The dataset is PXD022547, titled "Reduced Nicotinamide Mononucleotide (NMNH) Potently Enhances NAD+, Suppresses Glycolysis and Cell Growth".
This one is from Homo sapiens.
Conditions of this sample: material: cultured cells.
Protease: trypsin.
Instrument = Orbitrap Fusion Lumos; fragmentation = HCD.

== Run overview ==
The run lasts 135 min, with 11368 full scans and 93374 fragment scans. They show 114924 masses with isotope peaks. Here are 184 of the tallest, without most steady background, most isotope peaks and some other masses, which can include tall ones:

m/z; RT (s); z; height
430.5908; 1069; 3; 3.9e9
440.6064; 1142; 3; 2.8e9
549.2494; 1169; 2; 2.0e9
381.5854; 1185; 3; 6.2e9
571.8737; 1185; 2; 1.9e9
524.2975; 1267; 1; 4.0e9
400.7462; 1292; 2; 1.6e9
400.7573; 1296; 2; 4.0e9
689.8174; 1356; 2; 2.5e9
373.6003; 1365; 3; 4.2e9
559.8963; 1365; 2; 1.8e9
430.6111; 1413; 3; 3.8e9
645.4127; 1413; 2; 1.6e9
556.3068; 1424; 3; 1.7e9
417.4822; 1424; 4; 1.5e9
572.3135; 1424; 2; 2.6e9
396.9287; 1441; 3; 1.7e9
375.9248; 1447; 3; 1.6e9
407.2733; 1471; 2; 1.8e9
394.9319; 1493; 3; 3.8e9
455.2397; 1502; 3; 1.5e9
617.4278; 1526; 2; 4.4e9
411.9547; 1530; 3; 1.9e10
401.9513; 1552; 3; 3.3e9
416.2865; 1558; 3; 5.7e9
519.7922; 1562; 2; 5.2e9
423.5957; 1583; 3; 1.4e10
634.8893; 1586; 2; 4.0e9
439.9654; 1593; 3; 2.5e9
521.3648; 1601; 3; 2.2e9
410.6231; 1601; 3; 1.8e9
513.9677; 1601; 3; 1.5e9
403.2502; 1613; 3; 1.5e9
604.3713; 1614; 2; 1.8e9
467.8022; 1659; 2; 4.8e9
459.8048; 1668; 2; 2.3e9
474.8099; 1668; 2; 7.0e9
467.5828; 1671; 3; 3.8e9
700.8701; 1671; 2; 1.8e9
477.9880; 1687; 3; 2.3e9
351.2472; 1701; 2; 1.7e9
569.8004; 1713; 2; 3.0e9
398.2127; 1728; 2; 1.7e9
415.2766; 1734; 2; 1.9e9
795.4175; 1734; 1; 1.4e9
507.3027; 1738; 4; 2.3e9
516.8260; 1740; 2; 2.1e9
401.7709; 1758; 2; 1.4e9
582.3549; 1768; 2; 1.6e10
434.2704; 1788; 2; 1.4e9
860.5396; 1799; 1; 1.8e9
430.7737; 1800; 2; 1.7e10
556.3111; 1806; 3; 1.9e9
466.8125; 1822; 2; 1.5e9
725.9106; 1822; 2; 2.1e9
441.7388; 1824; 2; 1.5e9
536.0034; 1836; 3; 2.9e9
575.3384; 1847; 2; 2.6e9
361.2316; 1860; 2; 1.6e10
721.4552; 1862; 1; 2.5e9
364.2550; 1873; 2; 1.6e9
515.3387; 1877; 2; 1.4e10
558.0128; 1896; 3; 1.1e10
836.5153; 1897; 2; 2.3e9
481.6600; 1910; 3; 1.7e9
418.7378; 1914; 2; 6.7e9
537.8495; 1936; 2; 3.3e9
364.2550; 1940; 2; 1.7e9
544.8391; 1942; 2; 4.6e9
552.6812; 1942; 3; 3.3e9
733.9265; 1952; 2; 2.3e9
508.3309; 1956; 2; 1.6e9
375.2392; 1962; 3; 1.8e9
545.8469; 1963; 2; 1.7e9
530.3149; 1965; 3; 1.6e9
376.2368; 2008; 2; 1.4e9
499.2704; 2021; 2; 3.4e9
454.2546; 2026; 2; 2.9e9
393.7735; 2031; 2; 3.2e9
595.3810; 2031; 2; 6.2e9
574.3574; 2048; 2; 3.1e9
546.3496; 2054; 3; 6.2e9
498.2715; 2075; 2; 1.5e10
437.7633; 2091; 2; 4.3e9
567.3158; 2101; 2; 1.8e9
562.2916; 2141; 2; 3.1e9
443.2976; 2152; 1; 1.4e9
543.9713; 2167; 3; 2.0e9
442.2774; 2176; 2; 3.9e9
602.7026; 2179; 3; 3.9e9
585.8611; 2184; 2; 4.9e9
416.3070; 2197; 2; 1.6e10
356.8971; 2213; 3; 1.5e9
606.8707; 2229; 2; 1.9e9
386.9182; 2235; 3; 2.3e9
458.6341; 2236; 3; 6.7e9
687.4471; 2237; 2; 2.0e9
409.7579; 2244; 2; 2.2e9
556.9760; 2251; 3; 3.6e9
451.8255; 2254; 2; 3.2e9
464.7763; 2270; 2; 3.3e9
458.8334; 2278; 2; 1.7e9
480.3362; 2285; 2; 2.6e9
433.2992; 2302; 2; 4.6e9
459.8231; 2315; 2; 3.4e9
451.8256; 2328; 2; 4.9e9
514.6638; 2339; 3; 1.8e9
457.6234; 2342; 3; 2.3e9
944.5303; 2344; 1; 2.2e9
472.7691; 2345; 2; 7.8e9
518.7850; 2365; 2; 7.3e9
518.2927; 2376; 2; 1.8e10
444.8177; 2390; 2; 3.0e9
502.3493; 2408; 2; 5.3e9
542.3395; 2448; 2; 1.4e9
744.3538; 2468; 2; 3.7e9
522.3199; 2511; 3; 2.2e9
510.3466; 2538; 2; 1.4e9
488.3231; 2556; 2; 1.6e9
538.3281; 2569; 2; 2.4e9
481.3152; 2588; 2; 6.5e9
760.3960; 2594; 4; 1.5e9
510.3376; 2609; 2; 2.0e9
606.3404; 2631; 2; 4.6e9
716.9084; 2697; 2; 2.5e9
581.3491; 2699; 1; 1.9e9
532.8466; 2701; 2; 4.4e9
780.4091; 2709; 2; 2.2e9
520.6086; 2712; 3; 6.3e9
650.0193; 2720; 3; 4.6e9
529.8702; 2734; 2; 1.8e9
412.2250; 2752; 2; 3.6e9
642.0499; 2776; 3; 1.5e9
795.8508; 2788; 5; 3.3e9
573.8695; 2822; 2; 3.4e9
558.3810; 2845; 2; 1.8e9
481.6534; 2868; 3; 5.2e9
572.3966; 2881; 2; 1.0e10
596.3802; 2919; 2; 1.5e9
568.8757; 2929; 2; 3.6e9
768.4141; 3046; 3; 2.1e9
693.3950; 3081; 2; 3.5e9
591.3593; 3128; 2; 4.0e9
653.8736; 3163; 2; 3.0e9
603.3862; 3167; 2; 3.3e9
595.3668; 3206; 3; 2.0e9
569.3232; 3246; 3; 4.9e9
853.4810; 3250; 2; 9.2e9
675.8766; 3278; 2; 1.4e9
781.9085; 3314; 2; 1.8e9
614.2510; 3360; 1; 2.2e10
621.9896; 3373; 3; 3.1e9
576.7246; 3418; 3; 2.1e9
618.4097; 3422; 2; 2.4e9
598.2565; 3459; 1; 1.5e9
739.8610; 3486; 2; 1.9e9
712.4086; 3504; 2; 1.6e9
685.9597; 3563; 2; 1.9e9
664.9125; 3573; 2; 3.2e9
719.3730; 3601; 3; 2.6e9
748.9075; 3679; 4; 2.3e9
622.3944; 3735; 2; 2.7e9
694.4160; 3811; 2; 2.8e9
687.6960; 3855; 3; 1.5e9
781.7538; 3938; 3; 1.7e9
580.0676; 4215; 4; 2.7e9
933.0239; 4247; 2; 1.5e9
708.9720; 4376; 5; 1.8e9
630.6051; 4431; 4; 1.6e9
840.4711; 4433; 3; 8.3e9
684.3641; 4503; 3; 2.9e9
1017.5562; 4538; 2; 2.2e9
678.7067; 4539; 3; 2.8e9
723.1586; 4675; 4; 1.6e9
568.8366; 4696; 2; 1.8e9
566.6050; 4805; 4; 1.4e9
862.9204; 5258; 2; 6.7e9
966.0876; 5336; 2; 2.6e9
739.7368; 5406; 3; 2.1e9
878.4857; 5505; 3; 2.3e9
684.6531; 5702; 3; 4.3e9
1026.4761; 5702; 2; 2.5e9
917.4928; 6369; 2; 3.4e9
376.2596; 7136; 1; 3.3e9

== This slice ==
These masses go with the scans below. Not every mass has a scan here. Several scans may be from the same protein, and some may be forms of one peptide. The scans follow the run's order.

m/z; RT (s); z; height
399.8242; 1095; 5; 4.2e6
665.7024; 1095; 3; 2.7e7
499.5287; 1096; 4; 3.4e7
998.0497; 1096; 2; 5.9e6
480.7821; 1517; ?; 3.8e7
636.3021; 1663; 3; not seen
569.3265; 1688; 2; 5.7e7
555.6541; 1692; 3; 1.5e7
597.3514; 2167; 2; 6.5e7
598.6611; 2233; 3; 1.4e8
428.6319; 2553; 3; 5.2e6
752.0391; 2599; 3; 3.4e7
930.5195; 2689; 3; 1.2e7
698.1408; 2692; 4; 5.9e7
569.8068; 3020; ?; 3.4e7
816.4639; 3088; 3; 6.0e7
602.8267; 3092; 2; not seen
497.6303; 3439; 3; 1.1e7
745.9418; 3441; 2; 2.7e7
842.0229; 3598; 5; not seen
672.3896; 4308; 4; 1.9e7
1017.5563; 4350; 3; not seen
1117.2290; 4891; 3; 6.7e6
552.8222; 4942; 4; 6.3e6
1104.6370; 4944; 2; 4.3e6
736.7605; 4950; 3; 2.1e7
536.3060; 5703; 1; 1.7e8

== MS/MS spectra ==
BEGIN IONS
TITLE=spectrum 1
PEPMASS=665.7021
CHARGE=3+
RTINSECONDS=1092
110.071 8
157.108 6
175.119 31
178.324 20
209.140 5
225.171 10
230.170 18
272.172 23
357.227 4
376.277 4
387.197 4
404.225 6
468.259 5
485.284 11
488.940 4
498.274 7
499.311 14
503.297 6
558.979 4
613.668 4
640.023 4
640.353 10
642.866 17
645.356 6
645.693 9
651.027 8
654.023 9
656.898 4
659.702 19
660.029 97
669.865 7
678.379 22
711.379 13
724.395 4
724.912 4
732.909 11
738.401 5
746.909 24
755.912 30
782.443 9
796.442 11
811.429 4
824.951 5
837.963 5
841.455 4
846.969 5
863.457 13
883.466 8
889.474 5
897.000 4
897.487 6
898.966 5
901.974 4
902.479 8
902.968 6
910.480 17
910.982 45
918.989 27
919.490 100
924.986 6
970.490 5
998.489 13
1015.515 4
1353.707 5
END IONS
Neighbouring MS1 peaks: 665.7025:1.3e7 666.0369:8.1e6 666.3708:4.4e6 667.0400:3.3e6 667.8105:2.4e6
Ions assigned:
110.071 imm. H
157.108 y1-H2O
175.119 y1
230.170 intact tag
357.227 b3
387.197 y3-NH3
404.225 y3
468.259 b4-NH3
485.284 b4
499.311 y6²⁺
503.297 y4
613.668 y14³⁺
640.353 y5
642.866 y9²⁺
659.702 p-H2O³⁺
660.029 p-NH3³⁺
669.865 b10-NH3²⁺
678.379 b10²⁺
711.379 b6
738.401 b11-NH3²⁺
746.909 b11²⁺
755.912 y11²⁺
796.442 b12²⁺
811.429 y12-NH3²⁺
837.963 b13-H2O²⁺
846.969 b13²⁺
863.457 y13²⁺
902.479 b14-NH3²⁺
970.490 a9
998.489 b9
ID: RLSQPESAEK[TMT6plex]HVTQR
Estimated confidence: 99%

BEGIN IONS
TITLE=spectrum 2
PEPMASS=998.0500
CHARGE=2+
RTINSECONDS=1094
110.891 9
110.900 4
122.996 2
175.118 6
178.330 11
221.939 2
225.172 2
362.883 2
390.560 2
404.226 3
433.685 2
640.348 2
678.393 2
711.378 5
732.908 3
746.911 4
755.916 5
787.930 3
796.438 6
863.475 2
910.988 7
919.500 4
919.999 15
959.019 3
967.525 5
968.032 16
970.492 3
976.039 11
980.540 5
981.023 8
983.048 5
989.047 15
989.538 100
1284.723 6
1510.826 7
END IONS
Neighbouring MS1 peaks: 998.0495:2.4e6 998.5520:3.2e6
Same neutral mass as scan 1, in a different charge state and at about the same time. Recurring here: scan 1's b6, b11²⁺, b12²⁺, y1, y3, y5 and y11²⁺.
Ions assigned:
175.118 y1
404.226 y3
640.348 y5
711.378 b6
746.911 b11²⁺
755.916 y11²⁺
787.930 b12-NH3²⁺
796.438 b12²⁺
910.988 b14²⁺
919.999 y14²⁺
989.047 p-H2O²⁺
989.538 p-NH3²⁺
1284.723 y9
1510.826 y11
ID: RLSQPESAEK[TMT6plex]HVTQR
Estimated confidence: 99%

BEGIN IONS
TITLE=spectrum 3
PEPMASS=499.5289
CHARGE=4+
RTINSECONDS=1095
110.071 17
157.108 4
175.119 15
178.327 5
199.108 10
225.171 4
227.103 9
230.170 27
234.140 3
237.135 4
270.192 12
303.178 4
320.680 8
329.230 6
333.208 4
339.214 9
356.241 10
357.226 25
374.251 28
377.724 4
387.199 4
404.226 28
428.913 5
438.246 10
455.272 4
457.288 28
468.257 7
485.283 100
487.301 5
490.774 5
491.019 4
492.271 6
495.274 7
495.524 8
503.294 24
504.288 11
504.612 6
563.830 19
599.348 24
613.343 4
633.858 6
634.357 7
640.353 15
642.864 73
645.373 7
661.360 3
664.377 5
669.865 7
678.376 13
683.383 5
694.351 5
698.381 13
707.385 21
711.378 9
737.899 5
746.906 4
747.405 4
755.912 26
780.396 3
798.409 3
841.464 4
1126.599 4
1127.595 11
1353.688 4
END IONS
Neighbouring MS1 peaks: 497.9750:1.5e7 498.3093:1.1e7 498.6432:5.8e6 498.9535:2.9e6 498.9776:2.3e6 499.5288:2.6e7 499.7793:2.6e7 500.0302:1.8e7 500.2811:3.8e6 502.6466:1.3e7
The same neutral mass as scan 2, at another charge and at about the same time. Shared peaks include scan 2's b6, b11²⁺, y1, y3, y5 and y11²⁺.
Ions assigned:
110.071 imm. H
157.108 y1-H2O
175.119 y1
199.108 internal PE-CO
227.103 internal PE
230.170 intact tag
234.140 b4-H2O²⁺
237.135 internal HV
270.192 b2
303.178 y2
320.680 y5²⁺
329.230 a3
333.208 y6³⁺
339.214 b3-H2O
357.226 b3
387.199 y3-NH3
404.226 y3
428.913 y9³⁺
457.288 a4
468.257 b4-NH3
485.283 b4
495.274 p-NH3⁴⁺
495.524 p-NH3⁴⁺ iso1
503.294 y4
563.830 y7²⁺
599.348 y8²⁺
633.858 y9-H2O²⁺
634.357 y9-NH3²⁺
640.353 y5
642.864 y9²⁺
645.373 internal SAEK[TMT6plex]
669.865 b10-NH3²⁺
678.376 b10²⁺
683.383 a6
694.351 b6-NH3
698.381 y10-H2O²⁺
707.385 y10²⁺
711.378 b6
737.899 b11-H2O²⁺
746.906 b11²⁺
747.405 y11-NH3²⁺
755.912 y11²⁺
780.396 b7-H2O
798.409 b7
ID: RLSQPESAEK[TMT6plex]HVTQR
Estimated confidence: 99%

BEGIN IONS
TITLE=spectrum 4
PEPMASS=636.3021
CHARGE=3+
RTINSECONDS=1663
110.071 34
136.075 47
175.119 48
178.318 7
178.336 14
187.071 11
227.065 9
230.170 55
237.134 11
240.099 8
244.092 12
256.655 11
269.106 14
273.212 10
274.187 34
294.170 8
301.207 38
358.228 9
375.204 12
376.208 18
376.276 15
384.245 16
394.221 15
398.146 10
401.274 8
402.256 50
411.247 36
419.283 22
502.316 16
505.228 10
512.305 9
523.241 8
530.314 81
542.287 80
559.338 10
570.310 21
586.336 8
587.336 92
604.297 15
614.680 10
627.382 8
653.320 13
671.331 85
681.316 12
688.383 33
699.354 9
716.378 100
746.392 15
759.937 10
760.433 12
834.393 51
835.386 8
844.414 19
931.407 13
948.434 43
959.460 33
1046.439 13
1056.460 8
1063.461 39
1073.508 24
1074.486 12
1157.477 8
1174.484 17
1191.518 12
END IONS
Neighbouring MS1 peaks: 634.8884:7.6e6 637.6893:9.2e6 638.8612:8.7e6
Ions assigned:
110.071 imm. H
136.075 imm. Y
175.119 y1
187.071 internal GE
230.170 intact tag
237.134 internal HV
244.092 internal QD
269.106 internal MH
273.212 a1
274.187 y2
301.207 b1
384.245 b2-H2O
394.221 y3-NH3
402.256 b2
411.247 y3
502.316 a3
512.305 b3-H2O
530.314 b3
542.287 y4
559.338 a4
570.310 b4-NH3
587.336 b4
653.320 y5-H2O
671.331 y5
688.383 a5
699.354 b5-NH3
716.378 b5
834.393 y6
931.407 y7-NH3
948.434 y7
959.460 b7
1046.439 y8-NH3
1063.461 y8
1073.508 b8
1191.518 y9
ID: [TMT6plex]-ATQGEQDNYEMHVR
Estimated confidence: 99%

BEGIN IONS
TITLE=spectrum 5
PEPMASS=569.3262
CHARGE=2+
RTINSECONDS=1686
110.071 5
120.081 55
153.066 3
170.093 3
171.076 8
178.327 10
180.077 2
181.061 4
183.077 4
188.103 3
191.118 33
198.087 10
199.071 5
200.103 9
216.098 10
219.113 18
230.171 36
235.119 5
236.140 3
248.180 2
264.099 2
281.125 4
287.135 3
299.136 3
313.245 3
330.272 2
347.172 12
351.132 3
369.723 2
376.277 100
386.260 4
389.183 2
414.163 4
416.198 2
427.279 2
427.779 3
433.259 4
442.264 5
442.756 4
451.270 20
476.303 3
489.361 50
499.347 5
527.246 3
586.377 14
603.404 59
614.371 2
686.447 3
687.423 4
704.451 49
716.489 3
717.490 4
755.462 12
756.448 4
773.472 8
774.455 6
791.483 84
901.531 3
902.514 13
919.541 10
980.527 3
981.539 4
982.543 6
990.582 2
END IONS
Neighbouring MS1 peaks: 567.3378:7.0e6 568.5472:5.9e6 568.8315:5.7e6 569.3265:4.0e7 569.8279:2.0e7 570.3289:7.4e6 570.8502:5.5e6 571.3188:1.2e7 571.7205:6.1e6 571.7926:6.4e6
Ions assigned:
120.081 imm. F
188.103 internal QS-CO
191.118 a2
198.087 internal QS-H2O
200.103 internal AQ
216.098 internal QS
219.113 b2
230.171 intact tag
287.135 internal AQS
347.172 b3
376.277 y1
416.198 b4-H2O
451.270 y6-H2O²⁺
489.361 y2
586.377 y3-NH3
603.404 y3
686.447 y4-H2O
687.423 y4-NH3
704.451 y4
773.472 y5-H2O
774.455 y5-NH3
791.483 y5
901.531 y6-H2O
902.514 y6-NH3
919.541 y6
990.582 y7
ID: FAQSTNLK[TMT6plex]
Estimated confidence: 99%

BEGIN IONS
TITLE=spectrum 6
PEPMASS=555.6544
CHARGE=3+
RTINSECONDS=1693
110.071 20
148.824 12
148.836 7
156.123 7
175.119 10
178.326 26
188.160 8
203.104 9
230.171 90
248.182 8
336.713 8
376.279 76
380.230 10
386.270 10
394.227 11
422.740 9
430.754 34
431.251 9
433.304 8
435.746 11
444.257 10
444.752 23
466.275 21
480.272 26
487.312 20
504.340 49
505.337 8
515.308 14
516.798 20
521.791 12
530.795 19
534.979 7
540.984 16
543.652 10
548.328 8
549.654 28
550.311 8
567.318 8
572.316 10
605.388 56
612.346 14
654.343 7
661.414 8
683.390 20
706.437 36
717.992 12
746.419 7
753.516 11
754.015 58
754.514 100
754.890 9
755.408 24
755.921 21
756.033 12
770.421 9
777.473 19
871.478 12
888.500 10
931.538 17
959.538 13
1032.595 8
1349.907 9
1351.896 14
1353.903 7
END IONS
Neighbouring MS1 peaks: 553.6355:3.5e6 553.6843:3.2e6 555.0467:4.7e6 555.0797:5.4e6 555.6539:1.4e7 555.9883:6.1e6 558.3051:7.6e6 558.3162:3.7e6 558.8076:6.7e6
Ions assigned:
203.104 internal TT
230.171 intact tag
376.279 y1
394.227 b5²⁺
431.251 y6-NH3²⁺
435.746 b6-H2O²⁺
444.752 b6²⁺
480.272 b7²⁺
487.312 y2-NH3
504.340 y2
521.791 b8-H2O²⁺
530.795 b8²⁺
549.654 p-H2O³⁺
572.316 b9-H2O²⁺
605.388 y3
612.346 b3-NH3
683.390 b4-NH3
706.437 y4
770.421 b5-NH3
777.473 y5
871.478 b6-NH3
888.500 b6
931.538 a7
959.538 b7
ID: [TMT6plex]-RWGASTATTQK[TMT6plex]
Estimated confidence: 99%

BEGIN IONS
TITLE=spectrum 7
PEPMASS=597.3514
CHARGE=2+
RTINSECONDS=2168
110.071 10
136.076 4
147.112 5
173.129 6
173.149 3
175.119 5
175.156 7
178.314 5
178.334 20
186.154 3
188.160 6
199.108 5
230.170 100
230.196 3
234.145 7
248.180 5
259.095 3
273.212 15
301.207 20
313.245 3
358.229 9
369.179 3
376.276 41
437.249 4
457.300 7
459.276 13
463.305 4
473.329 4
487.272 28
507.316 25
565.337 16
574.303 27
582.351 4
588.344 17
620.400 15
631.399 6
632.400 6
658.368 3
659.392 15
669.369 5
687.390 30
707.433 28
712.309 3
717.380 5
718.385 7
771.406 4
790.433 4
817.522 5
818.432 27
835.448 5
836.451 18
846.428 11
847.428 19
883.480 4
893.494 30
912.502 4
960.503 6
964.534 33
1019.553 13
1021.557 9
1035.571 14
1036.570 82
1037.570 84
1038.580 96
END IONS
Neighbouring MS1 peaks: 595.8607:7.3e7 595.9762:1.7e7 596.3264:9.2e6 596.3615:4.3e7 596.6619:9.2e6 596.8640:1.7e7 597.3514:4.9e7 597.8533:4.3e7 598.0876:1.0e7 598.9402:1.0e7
Ions assigned:
230.170 intact tag
273.212 a1
301.207 b1
358.229 b2
376.276 y1
459.276 a3
487.272 b3
507.316 y2
574.303 b4
588.344 p-H2O²⁺
620.400 y3
659.392 a5
687.390 b5
707.433 y4
790.433 a6
818.432 b6
893.494 y6
ID: [TMT6plex]-AGESLMK[TMT6plex]
Estimated confidence: 99%

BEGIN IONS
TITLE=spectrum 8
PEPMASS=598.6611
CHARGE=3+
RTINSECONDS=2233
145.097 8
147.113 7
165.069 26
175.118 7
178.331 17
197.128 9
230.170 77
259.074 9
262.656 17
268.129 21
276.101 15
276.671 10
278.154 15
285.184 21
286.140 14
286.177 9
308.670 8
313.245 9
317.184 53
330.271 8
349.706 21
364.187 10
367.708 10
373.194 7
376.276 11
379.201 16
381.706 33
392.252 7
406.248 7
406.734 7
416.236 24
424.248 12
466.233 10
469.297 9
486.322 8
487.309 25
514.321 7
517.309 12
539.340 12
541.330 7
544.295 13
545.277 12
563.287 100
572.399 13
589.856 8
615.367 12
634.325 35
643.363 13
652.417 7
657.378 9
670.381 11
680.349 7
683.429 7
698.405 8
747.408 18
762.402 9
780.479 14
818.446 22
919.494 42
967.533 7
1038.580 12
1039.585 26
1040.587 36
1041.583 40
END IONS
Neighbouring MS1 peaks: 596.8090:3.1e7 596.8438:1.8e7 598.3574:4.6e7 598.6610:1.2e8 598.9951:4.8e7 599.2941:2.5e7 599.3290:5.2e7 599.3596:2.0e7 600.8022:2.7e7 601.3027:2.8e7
Ions assigned: -
ID: no reliable match

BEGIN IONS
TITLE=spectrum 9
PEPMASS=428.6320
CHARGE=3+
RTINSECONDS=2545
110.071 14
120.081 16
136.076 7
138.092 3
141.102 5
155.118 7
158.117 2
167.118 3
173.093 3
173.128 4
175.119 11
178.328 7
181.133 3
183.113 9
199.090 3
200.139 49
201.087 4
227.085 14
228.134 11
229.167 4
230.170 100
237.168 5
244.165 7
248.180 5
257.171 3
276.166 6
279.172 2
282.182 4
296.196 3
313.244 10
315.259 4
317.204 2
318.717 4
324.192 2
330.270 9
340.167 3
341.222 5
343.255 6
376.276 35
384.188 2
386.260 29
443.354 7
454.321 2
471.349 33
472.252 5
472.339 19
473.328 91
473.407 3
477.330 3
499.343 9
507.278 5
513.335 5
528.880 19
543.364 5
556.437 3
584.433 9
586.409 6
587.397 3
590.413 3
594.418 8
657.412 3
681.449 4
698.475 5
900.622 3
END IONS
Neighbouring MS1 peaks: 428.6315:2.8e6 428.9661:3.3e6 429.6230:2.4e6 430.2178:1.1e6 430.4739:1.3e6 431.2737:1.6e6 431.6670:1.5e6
Ions assigned:
200.139 a2
228.134 b2
230.170 intact tag
237.168 y2²⁺
324.192 b3-NH3
376.276 y1
472.339 y4²⁺
473.328 y2
528.880 y5²⁺
584.433 internal LLK[TMT6plex]
586.409 y3
681.449 b4-NH3
698.475 b4
ID: NLLK[TMT6plex]LPK[TMT6plex]
Estimated confidence: 99%

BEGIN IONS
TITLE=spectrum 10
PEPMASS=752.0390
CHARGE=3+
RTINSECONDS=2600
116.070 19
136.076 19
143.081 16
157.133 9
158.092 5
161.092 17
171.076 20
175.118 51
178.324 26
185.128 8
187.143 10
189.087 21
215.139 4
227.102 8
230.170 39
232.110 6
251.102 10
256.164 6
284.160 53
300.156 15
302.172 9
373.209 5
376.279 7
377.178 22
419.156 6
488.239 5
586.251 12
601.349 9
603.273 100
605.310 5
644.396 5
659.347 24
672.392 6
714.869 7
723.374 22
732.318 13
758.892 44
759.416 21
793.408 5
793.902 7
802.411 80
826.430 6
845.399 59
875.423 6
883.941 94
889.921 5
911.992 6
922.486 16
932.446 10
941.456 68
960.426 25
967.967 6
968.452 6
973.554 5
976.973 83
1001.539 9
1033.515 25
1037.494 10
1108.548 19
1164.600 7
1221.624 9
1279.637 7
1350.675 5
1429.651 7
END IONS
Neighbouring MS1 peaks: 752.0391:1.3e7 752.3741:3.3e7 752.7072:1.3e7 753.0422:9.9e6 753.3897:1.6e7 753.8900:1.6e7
Ions assigned:
136.076 imm. Y
157.133 internal LA-CO
158.092 y1-NH3
161.092 a2
171.076 b2-H2O
175.118 y1
185.128 internal LA
187.143 internal TL-CO
189.087 b2
215.139 internal TL
227.102 internal EP
230.170 intact tag
251.102 internal YS
284.160 b3-H2O
300.156 internal LAD
302.172 b3
373.209 b4
377.178 y3
488.239 b5
586.251 y5-NH3
601.349 internal QK[TMT6plex]D
603.273 y5
644.396 internal SAQK[TMT6plex]
659.347 y9²⁺
672.392 internal AQK[TMT6plex]D
714.869 y10-NH3²⁺
723.374 y10²⁺
732.318 y6
758.892 y11²⁺
793.408 y12-H2O²⁺
793.902 y12-NH3²⁺
802.411 y12²⁺
826.430 b13²⁺
845.399 y7
875.423 y13-NH3²⁺
883.941 y13²⁺
932.446 y14-H2O²⁺
941.456 y14²⁺
960.426 y8
967.967 y15-H2O²⁺
968.452 y15-NH3²⁺
976.973 y15²⁺
1033.515 y16²⁺
ID: STLADYSAQK[TMT6plex]DLEPESDR
Estimated confidence: 99%

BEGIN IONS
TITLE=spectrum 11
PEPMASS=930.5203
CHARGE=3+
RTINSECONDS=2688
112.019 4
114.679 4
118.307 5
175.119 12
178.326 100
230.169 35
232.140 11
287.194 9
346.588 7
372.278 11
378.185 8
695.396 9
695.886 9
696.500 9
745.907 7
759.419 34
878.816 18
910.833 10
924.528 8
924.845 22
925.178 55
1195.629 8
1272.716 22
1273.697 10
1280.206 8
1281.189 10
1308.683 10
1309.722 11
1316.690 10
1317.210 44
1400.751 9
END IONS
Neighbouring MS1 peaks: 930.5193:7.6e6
Ions assigned:
175.119 y1
230.169 intact tag
232.140 y2
287.194 b1
372.278 a2
695.396 b8²⁺
759.419 b5
924.528 p-H2O³⁺
924.845 p-NH3³⁺
925.178 p-NH3³⁺ iso1
1195.629 y16²⁺
1272.716 y9
1400.751 y10
ID: [TMT6plex]-GITEEC[Carbamidomethyl]LK[TMT6plex]QPSLEQK[TMT6plex]EGR
Estimated confidence: 90%

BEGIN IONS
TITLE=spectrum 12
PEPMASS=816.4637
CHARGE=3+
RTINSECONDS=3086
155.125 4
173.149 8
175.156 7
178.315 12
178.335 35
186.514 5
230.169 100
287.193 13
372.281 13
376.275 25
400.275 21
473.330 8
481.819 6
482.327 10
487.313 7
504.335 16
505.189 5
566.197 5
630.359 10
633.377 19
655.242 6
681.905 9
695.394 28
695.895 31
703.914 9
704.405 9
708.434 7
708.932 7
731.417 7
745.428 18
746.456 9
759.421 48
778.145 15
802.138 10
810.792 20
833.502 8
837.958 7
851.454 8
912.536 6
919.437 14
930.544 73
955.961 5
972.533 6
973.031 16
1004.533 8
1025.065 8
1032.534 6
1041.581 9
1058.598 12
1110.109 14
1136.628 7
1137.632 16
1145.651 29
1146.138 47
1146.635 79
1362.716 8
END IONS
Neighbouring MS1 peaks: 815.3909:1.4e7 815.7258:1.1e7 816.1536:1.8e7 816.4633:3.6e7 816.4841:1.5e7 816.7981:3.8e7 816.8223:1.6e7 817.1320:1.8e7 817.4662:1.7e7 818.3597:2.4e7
Relative to scan 11, the neutral mass is about 342.17 Da lighter. The peaks in common include that scan's b1, b5 and b8²⁺. Shifted by that mass: scan 11's y9 to 930.544 (y6 here), y10 to 1058.598 (y7 here).
Ions assigned:
230.169 intact tag
287.193 b1
372.281 a2
376.275 y1
400.275 b2
473.330 a3
487.313 y2-NH3
504.335 y2
630.359 b4
633.377 y3
695.394 b8²⁺
695.895 b8²⁺ iso1
708.434 y8²⁺
708.932 y8²⁺ iso1
731.417 a5
746.456 y4
759.421 b5
810.792 p-NH3³⁺
833.502 y5
851.454 b11²⁺
912.536 y6-H2O
919.437 b6
930.544 y6
972.533 b13²⁺
1004.533 a7
1032.534 b7
1041.581 y7-NH3
1058.598 y7
ID: [TMT6plex]-GITEEC[Carbamidomethyl]LK[TMT6plex]QPSLEQK[TMT6plex]
Estimated confidence: 99%

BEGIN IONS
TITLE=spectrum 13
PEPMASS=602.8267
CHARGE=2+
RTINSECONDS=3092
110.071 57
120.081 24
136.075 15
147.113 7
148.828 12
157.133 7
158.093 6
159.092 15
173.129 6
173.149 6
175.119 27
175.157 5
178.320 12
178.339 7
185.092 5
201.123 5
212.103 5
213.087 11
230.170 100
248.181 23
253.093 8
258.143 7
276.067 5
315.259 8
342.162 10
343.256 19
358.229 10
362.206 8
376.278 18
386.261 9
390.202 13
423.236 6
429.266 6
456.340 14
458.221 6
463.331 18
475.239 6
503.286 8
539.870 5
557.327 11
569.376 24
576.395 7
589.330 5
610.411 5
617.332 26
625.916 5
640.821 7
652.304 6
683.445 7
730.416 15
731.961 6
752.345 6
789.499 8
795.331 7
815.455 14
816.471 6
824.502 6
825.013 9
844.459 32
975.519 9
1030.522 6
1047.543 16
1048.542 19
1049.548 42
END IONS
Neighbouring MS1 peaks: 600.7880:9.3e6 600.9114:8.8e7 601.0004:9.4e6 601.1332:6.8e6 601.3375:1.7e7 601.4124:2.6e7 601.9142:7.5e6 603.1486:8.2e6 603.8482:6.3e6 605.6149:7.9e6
Ions assigned:
158.093 y1-NH3
159.092 imm. W
175.119 y1
230.170 intact tag
362.206 a1
390.202 b1
458.221 y3-NH3
475.239 y3
503.286 b2
589.330 a3
617.332 b3
730.416 b4
815.455 y6
844.459 b5
1030.522 b6
ID: [TMT6plex]-C[Carbamidomethyl]ININWR
Estimated confidence: 98%

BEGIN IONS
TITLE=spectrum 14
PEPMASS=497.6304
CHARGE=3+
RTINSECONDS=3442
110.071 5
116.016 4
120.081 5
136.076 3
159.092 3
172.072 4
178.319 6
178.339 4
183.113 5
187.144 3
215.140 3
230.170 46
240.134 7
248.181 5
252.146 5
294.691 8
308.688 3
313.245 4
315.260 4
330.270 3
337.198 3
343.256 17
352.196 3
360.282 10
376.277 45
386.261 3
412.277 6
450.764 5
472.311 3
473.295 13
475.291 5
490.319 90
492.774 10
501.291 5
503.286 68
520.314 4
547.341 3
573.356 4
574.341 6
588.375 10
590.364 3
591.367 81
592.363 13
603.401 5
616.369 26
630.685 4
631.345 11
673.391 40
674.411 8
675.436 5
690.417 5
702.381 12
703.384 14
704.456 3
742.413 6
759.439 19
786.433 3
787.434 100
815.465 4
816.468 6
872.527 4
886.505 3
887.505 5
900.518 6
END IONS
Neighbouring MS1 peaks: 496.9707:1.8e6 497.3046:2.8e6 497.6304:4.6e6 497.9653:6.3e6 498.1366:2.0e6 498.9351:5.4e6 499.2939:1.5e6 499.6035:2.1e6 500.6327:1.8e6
Ions assigned:
172.072 internal GN
187.144 internal IT-CO
215.140 internal IT
230.170 intact tag
315.260 a1
343.256 b1
376.277 y1
472.311 y2-H2O
473.295 y2-NH3
475.291 a2
490.319 y2
503.286 b2
573.356 y3-H2O
574.341 y3-NH3
588.375 a3
591.367 y3
616.369 b3
673.391 b4
704.456 y4
759.439 a5
787.434 b5
872.527 a6
900.518 b6
ID: [TMT6plex]-LC[Carbamidomethyl]IGNITNK[TMT6plex]
Estimated confidence: 99%
Probably mixed in: [TMT6plex]-LC[Carbamidomethyl]QALAINK[TMT6plex]/3 at m/z 496.97, with y3 603.401, b3 631.345, b4 702.381, b5 815.465, b6 886.505

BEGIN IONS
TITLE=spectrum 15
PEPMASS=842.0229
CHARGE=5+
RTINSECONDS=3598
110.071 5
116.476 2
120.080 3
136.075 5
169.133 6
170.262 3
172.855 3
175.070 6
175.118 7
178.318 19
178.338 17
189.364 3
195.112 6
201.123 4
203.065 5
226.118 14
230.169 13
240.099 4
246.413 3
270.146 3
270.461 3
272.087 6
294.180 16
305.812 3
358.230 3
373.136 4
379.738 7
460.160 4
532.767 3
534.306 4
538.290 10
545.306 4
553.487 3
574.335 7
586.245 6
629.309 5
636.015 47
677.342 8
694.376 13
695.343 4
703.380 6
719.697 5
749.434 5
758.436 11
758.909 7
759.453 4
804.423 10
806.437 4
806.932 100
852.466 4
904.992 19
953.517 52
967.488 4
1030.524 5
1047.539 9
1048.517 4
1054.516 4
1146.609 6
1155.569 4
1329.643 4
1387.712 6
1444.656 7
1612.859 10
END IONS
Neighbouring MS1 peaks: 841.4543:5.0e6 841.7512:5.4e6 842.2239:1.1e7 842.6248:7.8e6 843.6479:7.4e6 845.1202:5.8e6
Ions assigned:
136.075 imm. Y
175.070 a2
175.118 y1
195.112 internal PP
203.065 b2
226.118 internal PQ
230.169 intact tag
272.087 b3-H2O
294.180 internal PPV
373.136 b4-H2O
379.738 y4²⁺
460.160 b5-H2O
538.290 y11³⁺
574.335 internal TK[TMT6plex]D
586.245 internal PSSGQE
636.015 y14³⁺
694.376 y9²⁺
703.380 internal ETK[TMT6plex]D
806.932 y11²⁺
904.992 y13²⁺
953.517 y14²⁺
1047.539 y6
1146.609 y7
1444.656 b11
1612.859 y11
ID: DSSTSYTETK[TMT6plex]DPSSGQEVATPPVPQLQVC[Carbamidomethyl]EPK[TMT6plex]ER
Estimated confidence: 90%

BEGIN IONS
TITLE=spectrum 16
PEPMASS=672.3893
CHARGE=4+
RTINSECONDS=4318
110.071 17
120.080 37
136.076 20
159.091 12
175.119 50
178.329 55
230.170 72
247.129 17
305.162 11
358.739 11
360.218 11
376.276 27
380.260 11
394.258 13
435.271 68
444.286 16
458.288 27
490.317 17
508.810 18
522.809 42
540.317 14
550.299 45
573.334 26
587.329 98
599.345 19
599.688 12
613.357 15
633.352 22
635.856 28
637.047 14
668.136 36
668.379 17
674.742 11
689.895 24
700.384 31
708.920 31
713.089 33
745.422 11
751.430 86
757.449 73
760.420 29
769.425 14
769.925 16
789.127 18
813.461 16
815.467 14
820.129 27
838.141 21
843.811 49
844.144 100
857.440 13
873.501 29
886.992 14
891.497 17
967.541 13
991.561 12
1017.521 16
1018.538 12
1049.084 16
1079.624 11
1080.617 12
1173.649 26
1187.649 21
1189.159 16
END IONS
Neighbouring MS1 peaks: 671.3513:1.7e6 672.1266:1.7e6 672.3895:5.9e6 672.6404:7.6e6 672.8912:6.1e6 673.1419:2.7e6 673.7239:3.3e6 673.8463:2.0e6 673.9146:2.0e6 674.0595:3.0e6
Ions assigned:
120.080 imm. F
175.119 y1
230.170 intact tag
305.162 y2-NH3
358.739 b2²⁺
394.258 b3²⁺
435.271 y3
458.288 b4²⁺
522.809 b5²⁺
550.299 y4
587.329 b6²⁺
635.856 b7²⁺
637.047 b11³⁺
668.136 p-NH3⁴⁺
674.742 b12³⁺
708.920 y10²⁺
713.089 b13³⁺
751.430 b14³⁺
757.449 y11²⁺
789.127 b15³⁺
813.461 y12-NH3²⁺
838.141 b16³⁺
891.497 y7
1173.649 b6
ID: [TMT6plex]-EK[TMT6plex]AQEEPPAK[TMT6plex]LLDDLFR
Estimated confidence: 99%

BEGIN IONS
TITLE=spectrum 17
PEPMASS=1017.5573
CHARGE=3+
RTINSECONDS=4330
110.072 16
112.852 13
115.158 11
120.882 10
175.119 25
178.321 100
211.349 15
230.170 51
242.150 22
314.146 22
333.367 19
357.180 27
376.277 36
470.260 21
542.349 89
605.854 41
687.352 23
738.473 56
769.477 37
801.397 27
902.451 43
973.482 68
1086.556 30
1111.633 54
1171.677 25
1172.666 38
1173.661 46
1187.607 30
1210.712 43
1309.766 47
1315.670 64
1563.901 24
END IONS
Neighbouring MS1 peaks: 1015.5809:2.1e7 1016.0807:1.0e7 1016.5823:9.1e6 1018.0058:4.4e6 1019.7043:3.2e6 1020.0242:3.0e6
Ions assigned:
175.119 y1
230.170 intact tag
242.150 internal QI
314.146 internal QGQ
542.349 b3
687.352 y6
738.473 b5
801.397 y7
902.451 y8
973.482 y9
1086.556 y10
1111.633 b9
1187.607 y11
1210.712 b10
1309.766 b11
1315.670 y12
ID: [TMT6plex]-LAQPVSGTQVVQGQIQTLATNAQQGQR
Estimated confidence: 99%

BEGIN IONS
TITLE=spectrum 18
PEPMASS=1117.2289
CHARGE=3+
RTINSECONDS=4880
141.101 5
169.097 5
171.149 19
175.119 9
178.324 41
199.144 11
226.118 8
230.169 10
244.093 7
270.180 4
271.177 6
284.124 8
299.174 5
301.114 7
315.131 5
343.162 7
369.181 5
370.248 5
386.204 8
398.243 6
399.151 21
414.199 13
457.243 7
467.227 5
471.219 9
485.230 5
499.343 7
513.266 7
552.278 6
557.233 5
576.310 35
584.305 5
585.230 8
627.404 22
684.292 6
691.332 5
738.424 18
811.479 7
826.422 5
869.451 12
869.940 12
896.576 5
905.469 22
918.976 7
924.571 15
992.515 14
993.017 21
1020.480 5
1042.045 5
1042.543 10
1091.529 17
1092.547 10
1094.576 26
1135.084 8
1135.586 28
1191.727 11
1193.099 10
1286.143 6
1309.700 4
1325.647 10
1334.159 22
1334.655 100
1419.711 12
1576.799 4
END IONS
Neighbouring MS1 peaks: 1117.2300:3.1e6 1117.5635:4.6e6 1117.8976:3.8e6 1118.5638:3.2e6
Ions assigned:
171.149 a2
175.119 y1
199.144 b2
230.169 intact tag
244.093 internal ADG
270.180 b3
284.124 internal PGE
301.114 internal DGAG
315.131 internal ADGA
343.162 internal VADG
399.151 internal PGED
513.266 b6
552.278 b7-H2O
576.310 y5
585.230 internal PGEDW
691.332 y6
869.451 y14²⁺
905.469 y8
918.976 y15²⁺
992.515 y16²⁺
993.017 y16²⁺ iso1
1042.045 y17²⁺
1042.543 y17²⁺ iso1
1091.529 y10
1135.084 y18²⁺
1325.647 y22-NH3²⁺
1334.159 y22²⁺
ID: VVADGAGLPGEDWVFVSSK[TMT6plex]DADLTDTAQTR
Estimated confidence: 99%

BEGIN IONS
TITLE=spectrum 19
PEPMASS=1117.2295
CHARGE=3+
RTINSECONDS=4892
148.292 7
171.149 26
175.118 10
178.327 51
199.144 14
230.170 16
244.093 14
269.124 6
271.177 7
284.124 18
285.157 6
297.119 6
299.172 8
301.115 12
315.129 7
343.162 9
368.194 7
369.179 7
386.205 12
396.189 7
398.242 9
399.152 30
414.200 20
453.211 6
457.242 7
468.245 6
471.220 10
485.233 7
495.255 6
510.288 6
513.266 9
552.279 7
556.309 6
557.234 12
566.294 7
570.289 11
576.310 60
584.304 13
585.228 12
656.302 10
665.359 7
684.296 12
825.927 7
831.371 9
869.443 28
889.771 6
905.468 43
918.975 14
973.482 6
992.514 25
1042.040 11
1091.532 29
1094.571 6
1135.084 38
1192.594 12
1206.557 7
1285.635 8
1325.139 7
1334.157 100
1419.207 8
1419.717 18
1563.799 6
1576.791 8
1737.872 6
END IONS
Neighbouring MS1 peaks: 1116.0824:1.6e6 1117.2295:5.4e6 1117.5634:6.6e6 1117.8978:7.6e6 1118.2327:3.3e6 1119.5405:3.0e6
The same precursor as scan 18 and at about the same time. Recurring here: that scan's y8, y10, y14²⁺, y15²⁺, y16²⁺, y17²⁺, y18²⁺ and y22²⁺.
Ions assigned:
171.149 a2
175.118 y1
199.144 b2
230.170 intact tag
244.093 internal ADG
284.124 internal PGE
299.172 internal GAGL
301.115 internal DGAG
315.129 internal ADGA
343.162 internal VADG
399.152 internal PGED
495.255 b6-H2O
513.266 b6
552.279 b7-H2O
570.289 b7
576.310 y5
585.228 internal PGEDW
665.359 b8-H2O
684.296 internal PGEDWV
825.927 y13²⁺
869.443 y14²⁺
905.468 y8
918.975 y15²⁺
992.514 y16²⁺
1042.040 y17²⁺
1091.532 y10
1135.084 y18²⁺
1192.594 y19²⁺
1206.557 y11
1285.635 y21²⁺
1325.139 y22-H2O²⁺
1334.157 y22²⁺
1419.207 y24²⁺
1419.717 y24²⁺ iso1
1737.872 y14
ID: VVADGAGLPGEDWVFVSSK[TMT6plex]DADLTDTAQTR
Estimated confidence: 99%

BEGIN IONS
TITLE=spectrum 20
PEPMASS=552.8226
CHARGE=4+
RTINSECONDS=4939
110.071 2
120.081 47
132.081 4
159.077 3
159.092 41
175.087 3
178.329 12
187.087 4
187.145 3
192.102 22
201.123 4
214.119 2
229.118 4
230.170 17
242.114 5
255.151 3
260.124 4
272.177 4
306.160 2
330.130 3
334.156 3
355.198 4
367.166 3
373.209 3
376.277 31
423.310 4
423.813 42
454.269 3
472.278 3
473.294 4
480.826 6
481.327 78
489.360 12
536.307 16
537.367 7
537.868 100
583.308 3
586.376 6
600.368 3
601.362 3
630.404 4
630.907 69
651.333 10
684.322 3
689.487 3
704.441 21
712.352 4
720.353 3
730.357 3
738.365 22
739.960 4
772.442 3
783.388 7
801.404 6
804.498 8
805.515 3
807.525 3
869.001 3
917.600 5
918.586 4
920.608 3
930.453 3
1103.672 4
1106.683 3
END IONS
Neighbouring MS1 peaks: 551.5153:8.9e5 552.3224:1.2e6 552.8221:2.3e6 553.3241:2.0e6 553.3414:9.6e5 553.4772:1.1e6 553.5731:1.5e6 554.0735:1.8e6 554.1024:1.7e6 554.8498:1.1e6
Ions assigned:
120.081 imm. F
159.077 b2
159.092 imm. W
201.123 internal VE-CO
229.118 internal VE
230.170 intact tag
242.114 b3-H2O
260.124 b3
306.160 internal FW-CO
330.130 internal EEA
334.156 internal FW
355.198 b4-H2O
373.209 b4
376.277 y1
423.813 y3²⁺
454.269 b5-H2O
472.278 b5
473.294 internal DK[TMT6plex]
481.327 y4²⁺
489.360 y2
537.868 y5²⁺
583.308 b6-H2O
586.376 internal IDK[TMT6plex]
630.907 y6²⁺
704.441 y7²⁺
712.352 b7-H2O
730.357 b7
739.960 y8²⁺
783.388 b8-H2O
801.404 b8
869.001 y10²⁺
930.453 b9-H2O
ID: TGTLVEEAFWIDK[TMT6plex]IK[TMT6plex]
Estimated confidence: 99%

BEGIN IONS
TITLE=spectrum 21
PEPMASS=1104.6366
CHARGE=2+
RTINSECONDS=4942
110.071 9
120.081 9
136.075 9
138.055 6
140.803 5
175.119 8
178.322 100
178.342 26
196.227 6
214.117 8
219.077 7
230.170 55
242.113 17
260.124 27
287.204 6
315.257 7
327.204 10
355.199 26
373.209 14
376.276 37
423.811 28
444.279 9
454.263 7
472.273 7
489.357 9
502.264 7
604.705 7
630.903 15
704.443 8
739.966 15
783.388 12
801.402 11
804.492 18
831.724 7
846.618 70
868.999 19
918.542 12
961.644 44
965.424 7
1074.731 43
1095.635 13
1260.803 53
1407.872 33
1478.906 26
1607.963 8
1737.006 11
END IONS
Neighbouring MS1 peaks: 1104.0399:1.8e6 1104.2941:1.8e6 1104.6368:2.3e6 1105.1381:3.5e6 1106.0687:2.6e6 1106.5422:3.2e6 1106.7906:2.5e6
Same neutral mass as scan 20, in a different charge state and at about the same time. Shared peaks include scan 20's b4, b5, b8, y1, y2, y7²⁺, y8²⁺ and y10²⁺.
Ions assigned:
120.081 imm. F
230.170 intact tag
242.113 b3-H2O
260.124 b3
355.199 b4-H2O
373.209 b4
376.276 y1
444.279 a5
454.263 b5-H2O
472.273 b5
489.357 y2
704.443 y7²⁺
739.966 y8²⁺
783.388 b8-H2O
801.402 b8
804.492 y9²⁺
846.618 y3
868.999 y10²⁺
918.542 y11²⁺
961.644 y4
1074.731 y5
1095.635 p-H2O²⁺
1260.803 y6
1407.872 y7
1478.906 y8
1607.963 y9
1737.006 y10
ID: TGTLVEEAFWIDK[TMT6plex]IK[TMT6plex]
Estimated confidence: 99%

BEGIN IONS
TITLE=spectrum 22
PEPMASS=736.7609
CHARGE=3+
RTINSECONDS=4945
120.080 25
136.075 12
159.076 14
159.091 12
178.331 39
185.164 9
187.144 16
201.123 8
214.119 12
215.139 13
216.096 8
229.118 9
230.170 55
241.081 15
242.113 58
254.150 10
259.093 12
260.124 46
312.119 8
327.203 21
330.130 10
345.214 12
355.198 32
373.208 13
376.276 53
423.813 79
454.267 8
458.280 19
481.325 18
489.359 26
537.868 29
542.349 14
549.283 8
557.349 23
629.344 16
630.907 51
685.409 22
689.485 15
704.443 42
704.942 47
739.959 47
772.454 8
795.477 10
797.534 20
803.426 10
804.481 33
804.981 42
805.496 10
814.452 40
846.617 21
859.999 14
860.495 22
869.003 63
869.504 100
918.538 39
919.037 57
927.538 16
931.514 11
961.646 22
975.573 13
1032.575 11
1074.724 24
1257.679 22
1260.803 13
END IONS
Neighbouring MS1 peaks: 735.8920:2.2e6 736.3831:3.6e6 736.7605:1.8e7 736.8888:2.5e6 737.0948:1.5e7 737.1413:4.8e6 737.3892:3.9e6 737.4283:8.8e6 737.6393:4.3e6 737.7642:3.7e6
Same neutral mass as scan 20, in a different charge state and at about the same time. Shared peaks include scan 20's y2, y3²⁺, y4²⁺, y5²⁺, y6²⁺, y7²⁺, y8²⁺ and y10²⁺.
Ions assigned:
120.080 imm. F
159.076 b2
159.091 imm. W
187.144 internal TL-CO
201.123 internal VE-CO
215.139 internal TL
229.118 internal VE
230.170 intact tag
241.081 internal EE-H2O
242.113 b3-H2O
259.093 internal EE
260.124 b3
312.119 internal EEA-H2O
330.130 internal EEA
345.214 a4
355.198 b4-H2O
373.208 b4
376.276 y1
423.813 y3²⁺
454.267 b5-H2O
481.325 y4²⁺
489.359 y2
537.868 y5²⁺
630.907 y6²⁺
704.443 y7²⁺
704.942 y7²⁺ iso1
739.959 y8²⁺
772.454 internal WIDK[TMT6plex]
795.477 y9-H2O²⁺
804.481 y9²⁺
804.981 y9²⁺ iso1
846.617 y3
859.999 y10-H2O²⁺
860.495 y10-NH3²⁺
869.003 y10²⁺
869.504 y10²⁺ iso1
918.538 y11²⁺
919.037 y11²⁺ iso1
961.646 y4
1074.724 y5
1260.803 y6
ID: TGTLVEEAFWIDK[TMT6plex]IK[TMT6plex]
Estimated confidence: 99%

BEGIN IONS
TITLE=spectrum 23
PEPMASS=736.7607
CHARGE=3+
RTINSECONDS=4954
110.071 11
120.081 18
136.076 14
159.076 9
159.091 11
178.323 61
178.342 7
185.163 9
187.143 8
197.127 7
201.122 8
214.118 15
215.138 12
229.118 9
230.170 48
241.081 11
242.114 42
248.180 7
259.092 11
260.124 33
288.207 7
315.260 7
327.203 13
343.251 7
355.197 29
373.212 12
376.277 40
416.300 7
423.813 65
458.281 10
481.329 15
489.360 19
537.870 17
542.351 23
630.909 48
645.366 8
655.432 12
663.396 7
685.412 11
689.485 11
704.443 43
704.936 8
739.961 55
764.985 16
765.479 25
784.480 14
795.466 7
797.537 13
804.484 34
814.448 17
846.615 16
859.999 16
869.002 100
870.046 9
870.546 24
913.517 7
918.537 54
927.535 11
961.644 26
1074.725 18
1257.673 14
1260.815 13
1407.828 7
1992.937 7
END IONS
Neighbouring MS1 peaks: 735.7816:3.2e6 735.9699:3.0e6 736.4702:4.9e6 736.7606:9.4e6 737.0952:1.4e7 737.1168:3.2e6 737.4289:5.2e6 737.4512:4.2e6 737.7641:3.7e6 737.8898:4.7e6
Same precursor as scan 22 and at about the same time. Shared peaks include scan 22's y5²⁺, y6, y6²⁺, y7²⁺, y8²⁺, y9²⁺, y10²⁺ and y11²⁺.
Ions assigned:
120.081 imm. F
159.076 b2
159.091 imm. W
187.143 internal TL-CO
197.127 internal TL-H2O
201.122 internal VE-CO
215.138 internal TL
229.118 internal VE
230.170 intact tag
241.081 internal EE-H2O
242.114 b3-H2O
259.092 internal EE
260.124 b3
355.197 b4-H2O
373.212 b4
376.277 y1
423.813 y3²⁺
481.329 y4²⁺
489.360 y2
537.870 y5²⁺
630.909 y6²⁺
704.443 y7²⁺
739.961 y8²⁺
795.466 y9-H2O²⁺
804.484 y9²⁺
846.615 y3
859.999 y10-H2O²⁺
869.002 y10²⁺
918.537 y11²⁺
961.644 y4
1074.725 y5
1260.815 y6
ID: TGTLVEEAFWIDK[TMT6plex]IK[TMT6plex]
Estimated confidence: 99%

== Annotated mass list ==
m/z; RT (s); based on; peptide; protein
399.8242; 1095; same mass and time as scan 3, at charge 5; RLSQPESAEK[TMT6plex]HVTQR; ACIN1
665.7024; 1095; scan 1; RLSQPESAEK[TMT6plex]HVTQR; ACIN1
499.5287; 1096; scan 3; RLSQPESAEK[TMT6plex]HVTQR; ACIN1
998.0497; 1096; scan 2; RLSQPESAEK[TMT6plex]HVTQR; ACIN1
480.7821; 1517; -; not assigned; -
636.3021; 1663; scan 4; [TMT6plex]-ATQGEQDNYEMHVR; MED22
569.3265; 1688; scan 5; FAQSTNLK[TMT6plex]; YY1 (or a close relative)
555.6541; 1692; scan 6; [TMT6plex]-RWGASTATTQK[TMT6plex]; ACIN1
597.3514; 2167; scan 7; [TMT6plex]-AGESLMK[TMT6plex]; MED22
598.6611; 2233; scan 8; not assigned; -
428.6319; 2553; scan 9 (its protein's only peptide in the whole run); NLLK[TMT6plex]LPK[TMT6plex]; LIN9 (rests on one peptide)
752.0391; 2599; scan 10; STLADYSAQK[TMT6plex]DLEPESDR; ACIN1
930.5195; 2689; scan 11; [TMT6plex]-GITEEC[Carbamidomethyl]LK[TMT6plex]QPSLEQK[TMT6plex]EGR; ACIN1
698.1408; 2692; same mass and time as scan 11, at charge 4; [TMT6plex]-GITEEC[Carbamidomethyl]LK[TMT6plex]QPSLEQK[TMT6plex]EGR; ACIN1
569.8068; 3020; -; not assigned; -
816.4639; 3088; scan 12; [TMT6plex]-GITEEC[Carbamidomethyl]LK[TMT6plex]QPSLEQK[TMT6plex]; ACIN1
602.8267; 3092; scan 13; [TMT6plex]-C[Carbamidomethyl]ININWR; LRP1
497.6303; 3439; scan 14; [TMT6plex]-LC[Carbamidomethyl]IGNITNK[TMT6plex]; NECAP1
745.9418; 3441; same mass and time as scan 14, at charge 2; [TMT6plex]-LC[Carbamidomethyl]IGNITNK[TMT6plex]; NECAP1
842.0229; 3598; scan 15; DSSTSYTETK[TMT6plex]DPSSGQEVATPPVPQLQVC[Carbamidomethyl]EPK[TMT6plex]ER; ACIN1
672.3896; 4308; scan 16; [TMT6plex]-EK[TMT6plex]AQEEPPAK[TMT6plex]LLDDLFR; ACIN1
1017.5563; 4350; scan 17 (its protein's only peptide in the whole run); [TMT6plex]-LAQPVSGTQVVQGQIQTLATNAQQGQR; NFYC (rests on one peptide)
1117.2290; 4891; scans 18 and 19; VVADGAGLPGEDWVFVSSK[TMT6plex]DADLTDTAQTR; GFUS
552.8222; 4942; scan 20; TGTLVEEAFWIDK[TMT6plex]IK[TMT6plex]; ACIN1
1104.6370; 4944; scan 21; TGTLVEEAFWIDK[TMT6plex]IK[TMT6plex]; ACIN1
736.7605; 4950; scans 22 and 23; TGTLVEEAFWIDK[TMT6plex]IK[TMT6plex]; ACIN1
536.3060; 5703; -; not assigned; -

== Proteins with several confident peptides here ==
- Scans 1, 2, 3, 6, 10, 11, 12, 15, 16, 20, 21, 22 and 23: 8 peptides of Apoptotic chromatin condensation inducer in the nucleus (ACIN1, Q9UKV3). These scans cover residues 507-524, 541-558, 663-696, 708-722, 850-860, 1035-1049 and 1200-1216 of its 1341 residues.
- Scans 4 and 7: 2 peptides of Mediator of RNA polymerase II transcription subunit 22 (MED22, Q15528). These scans cover residues 51-64 and 71-77 of its 200 residues.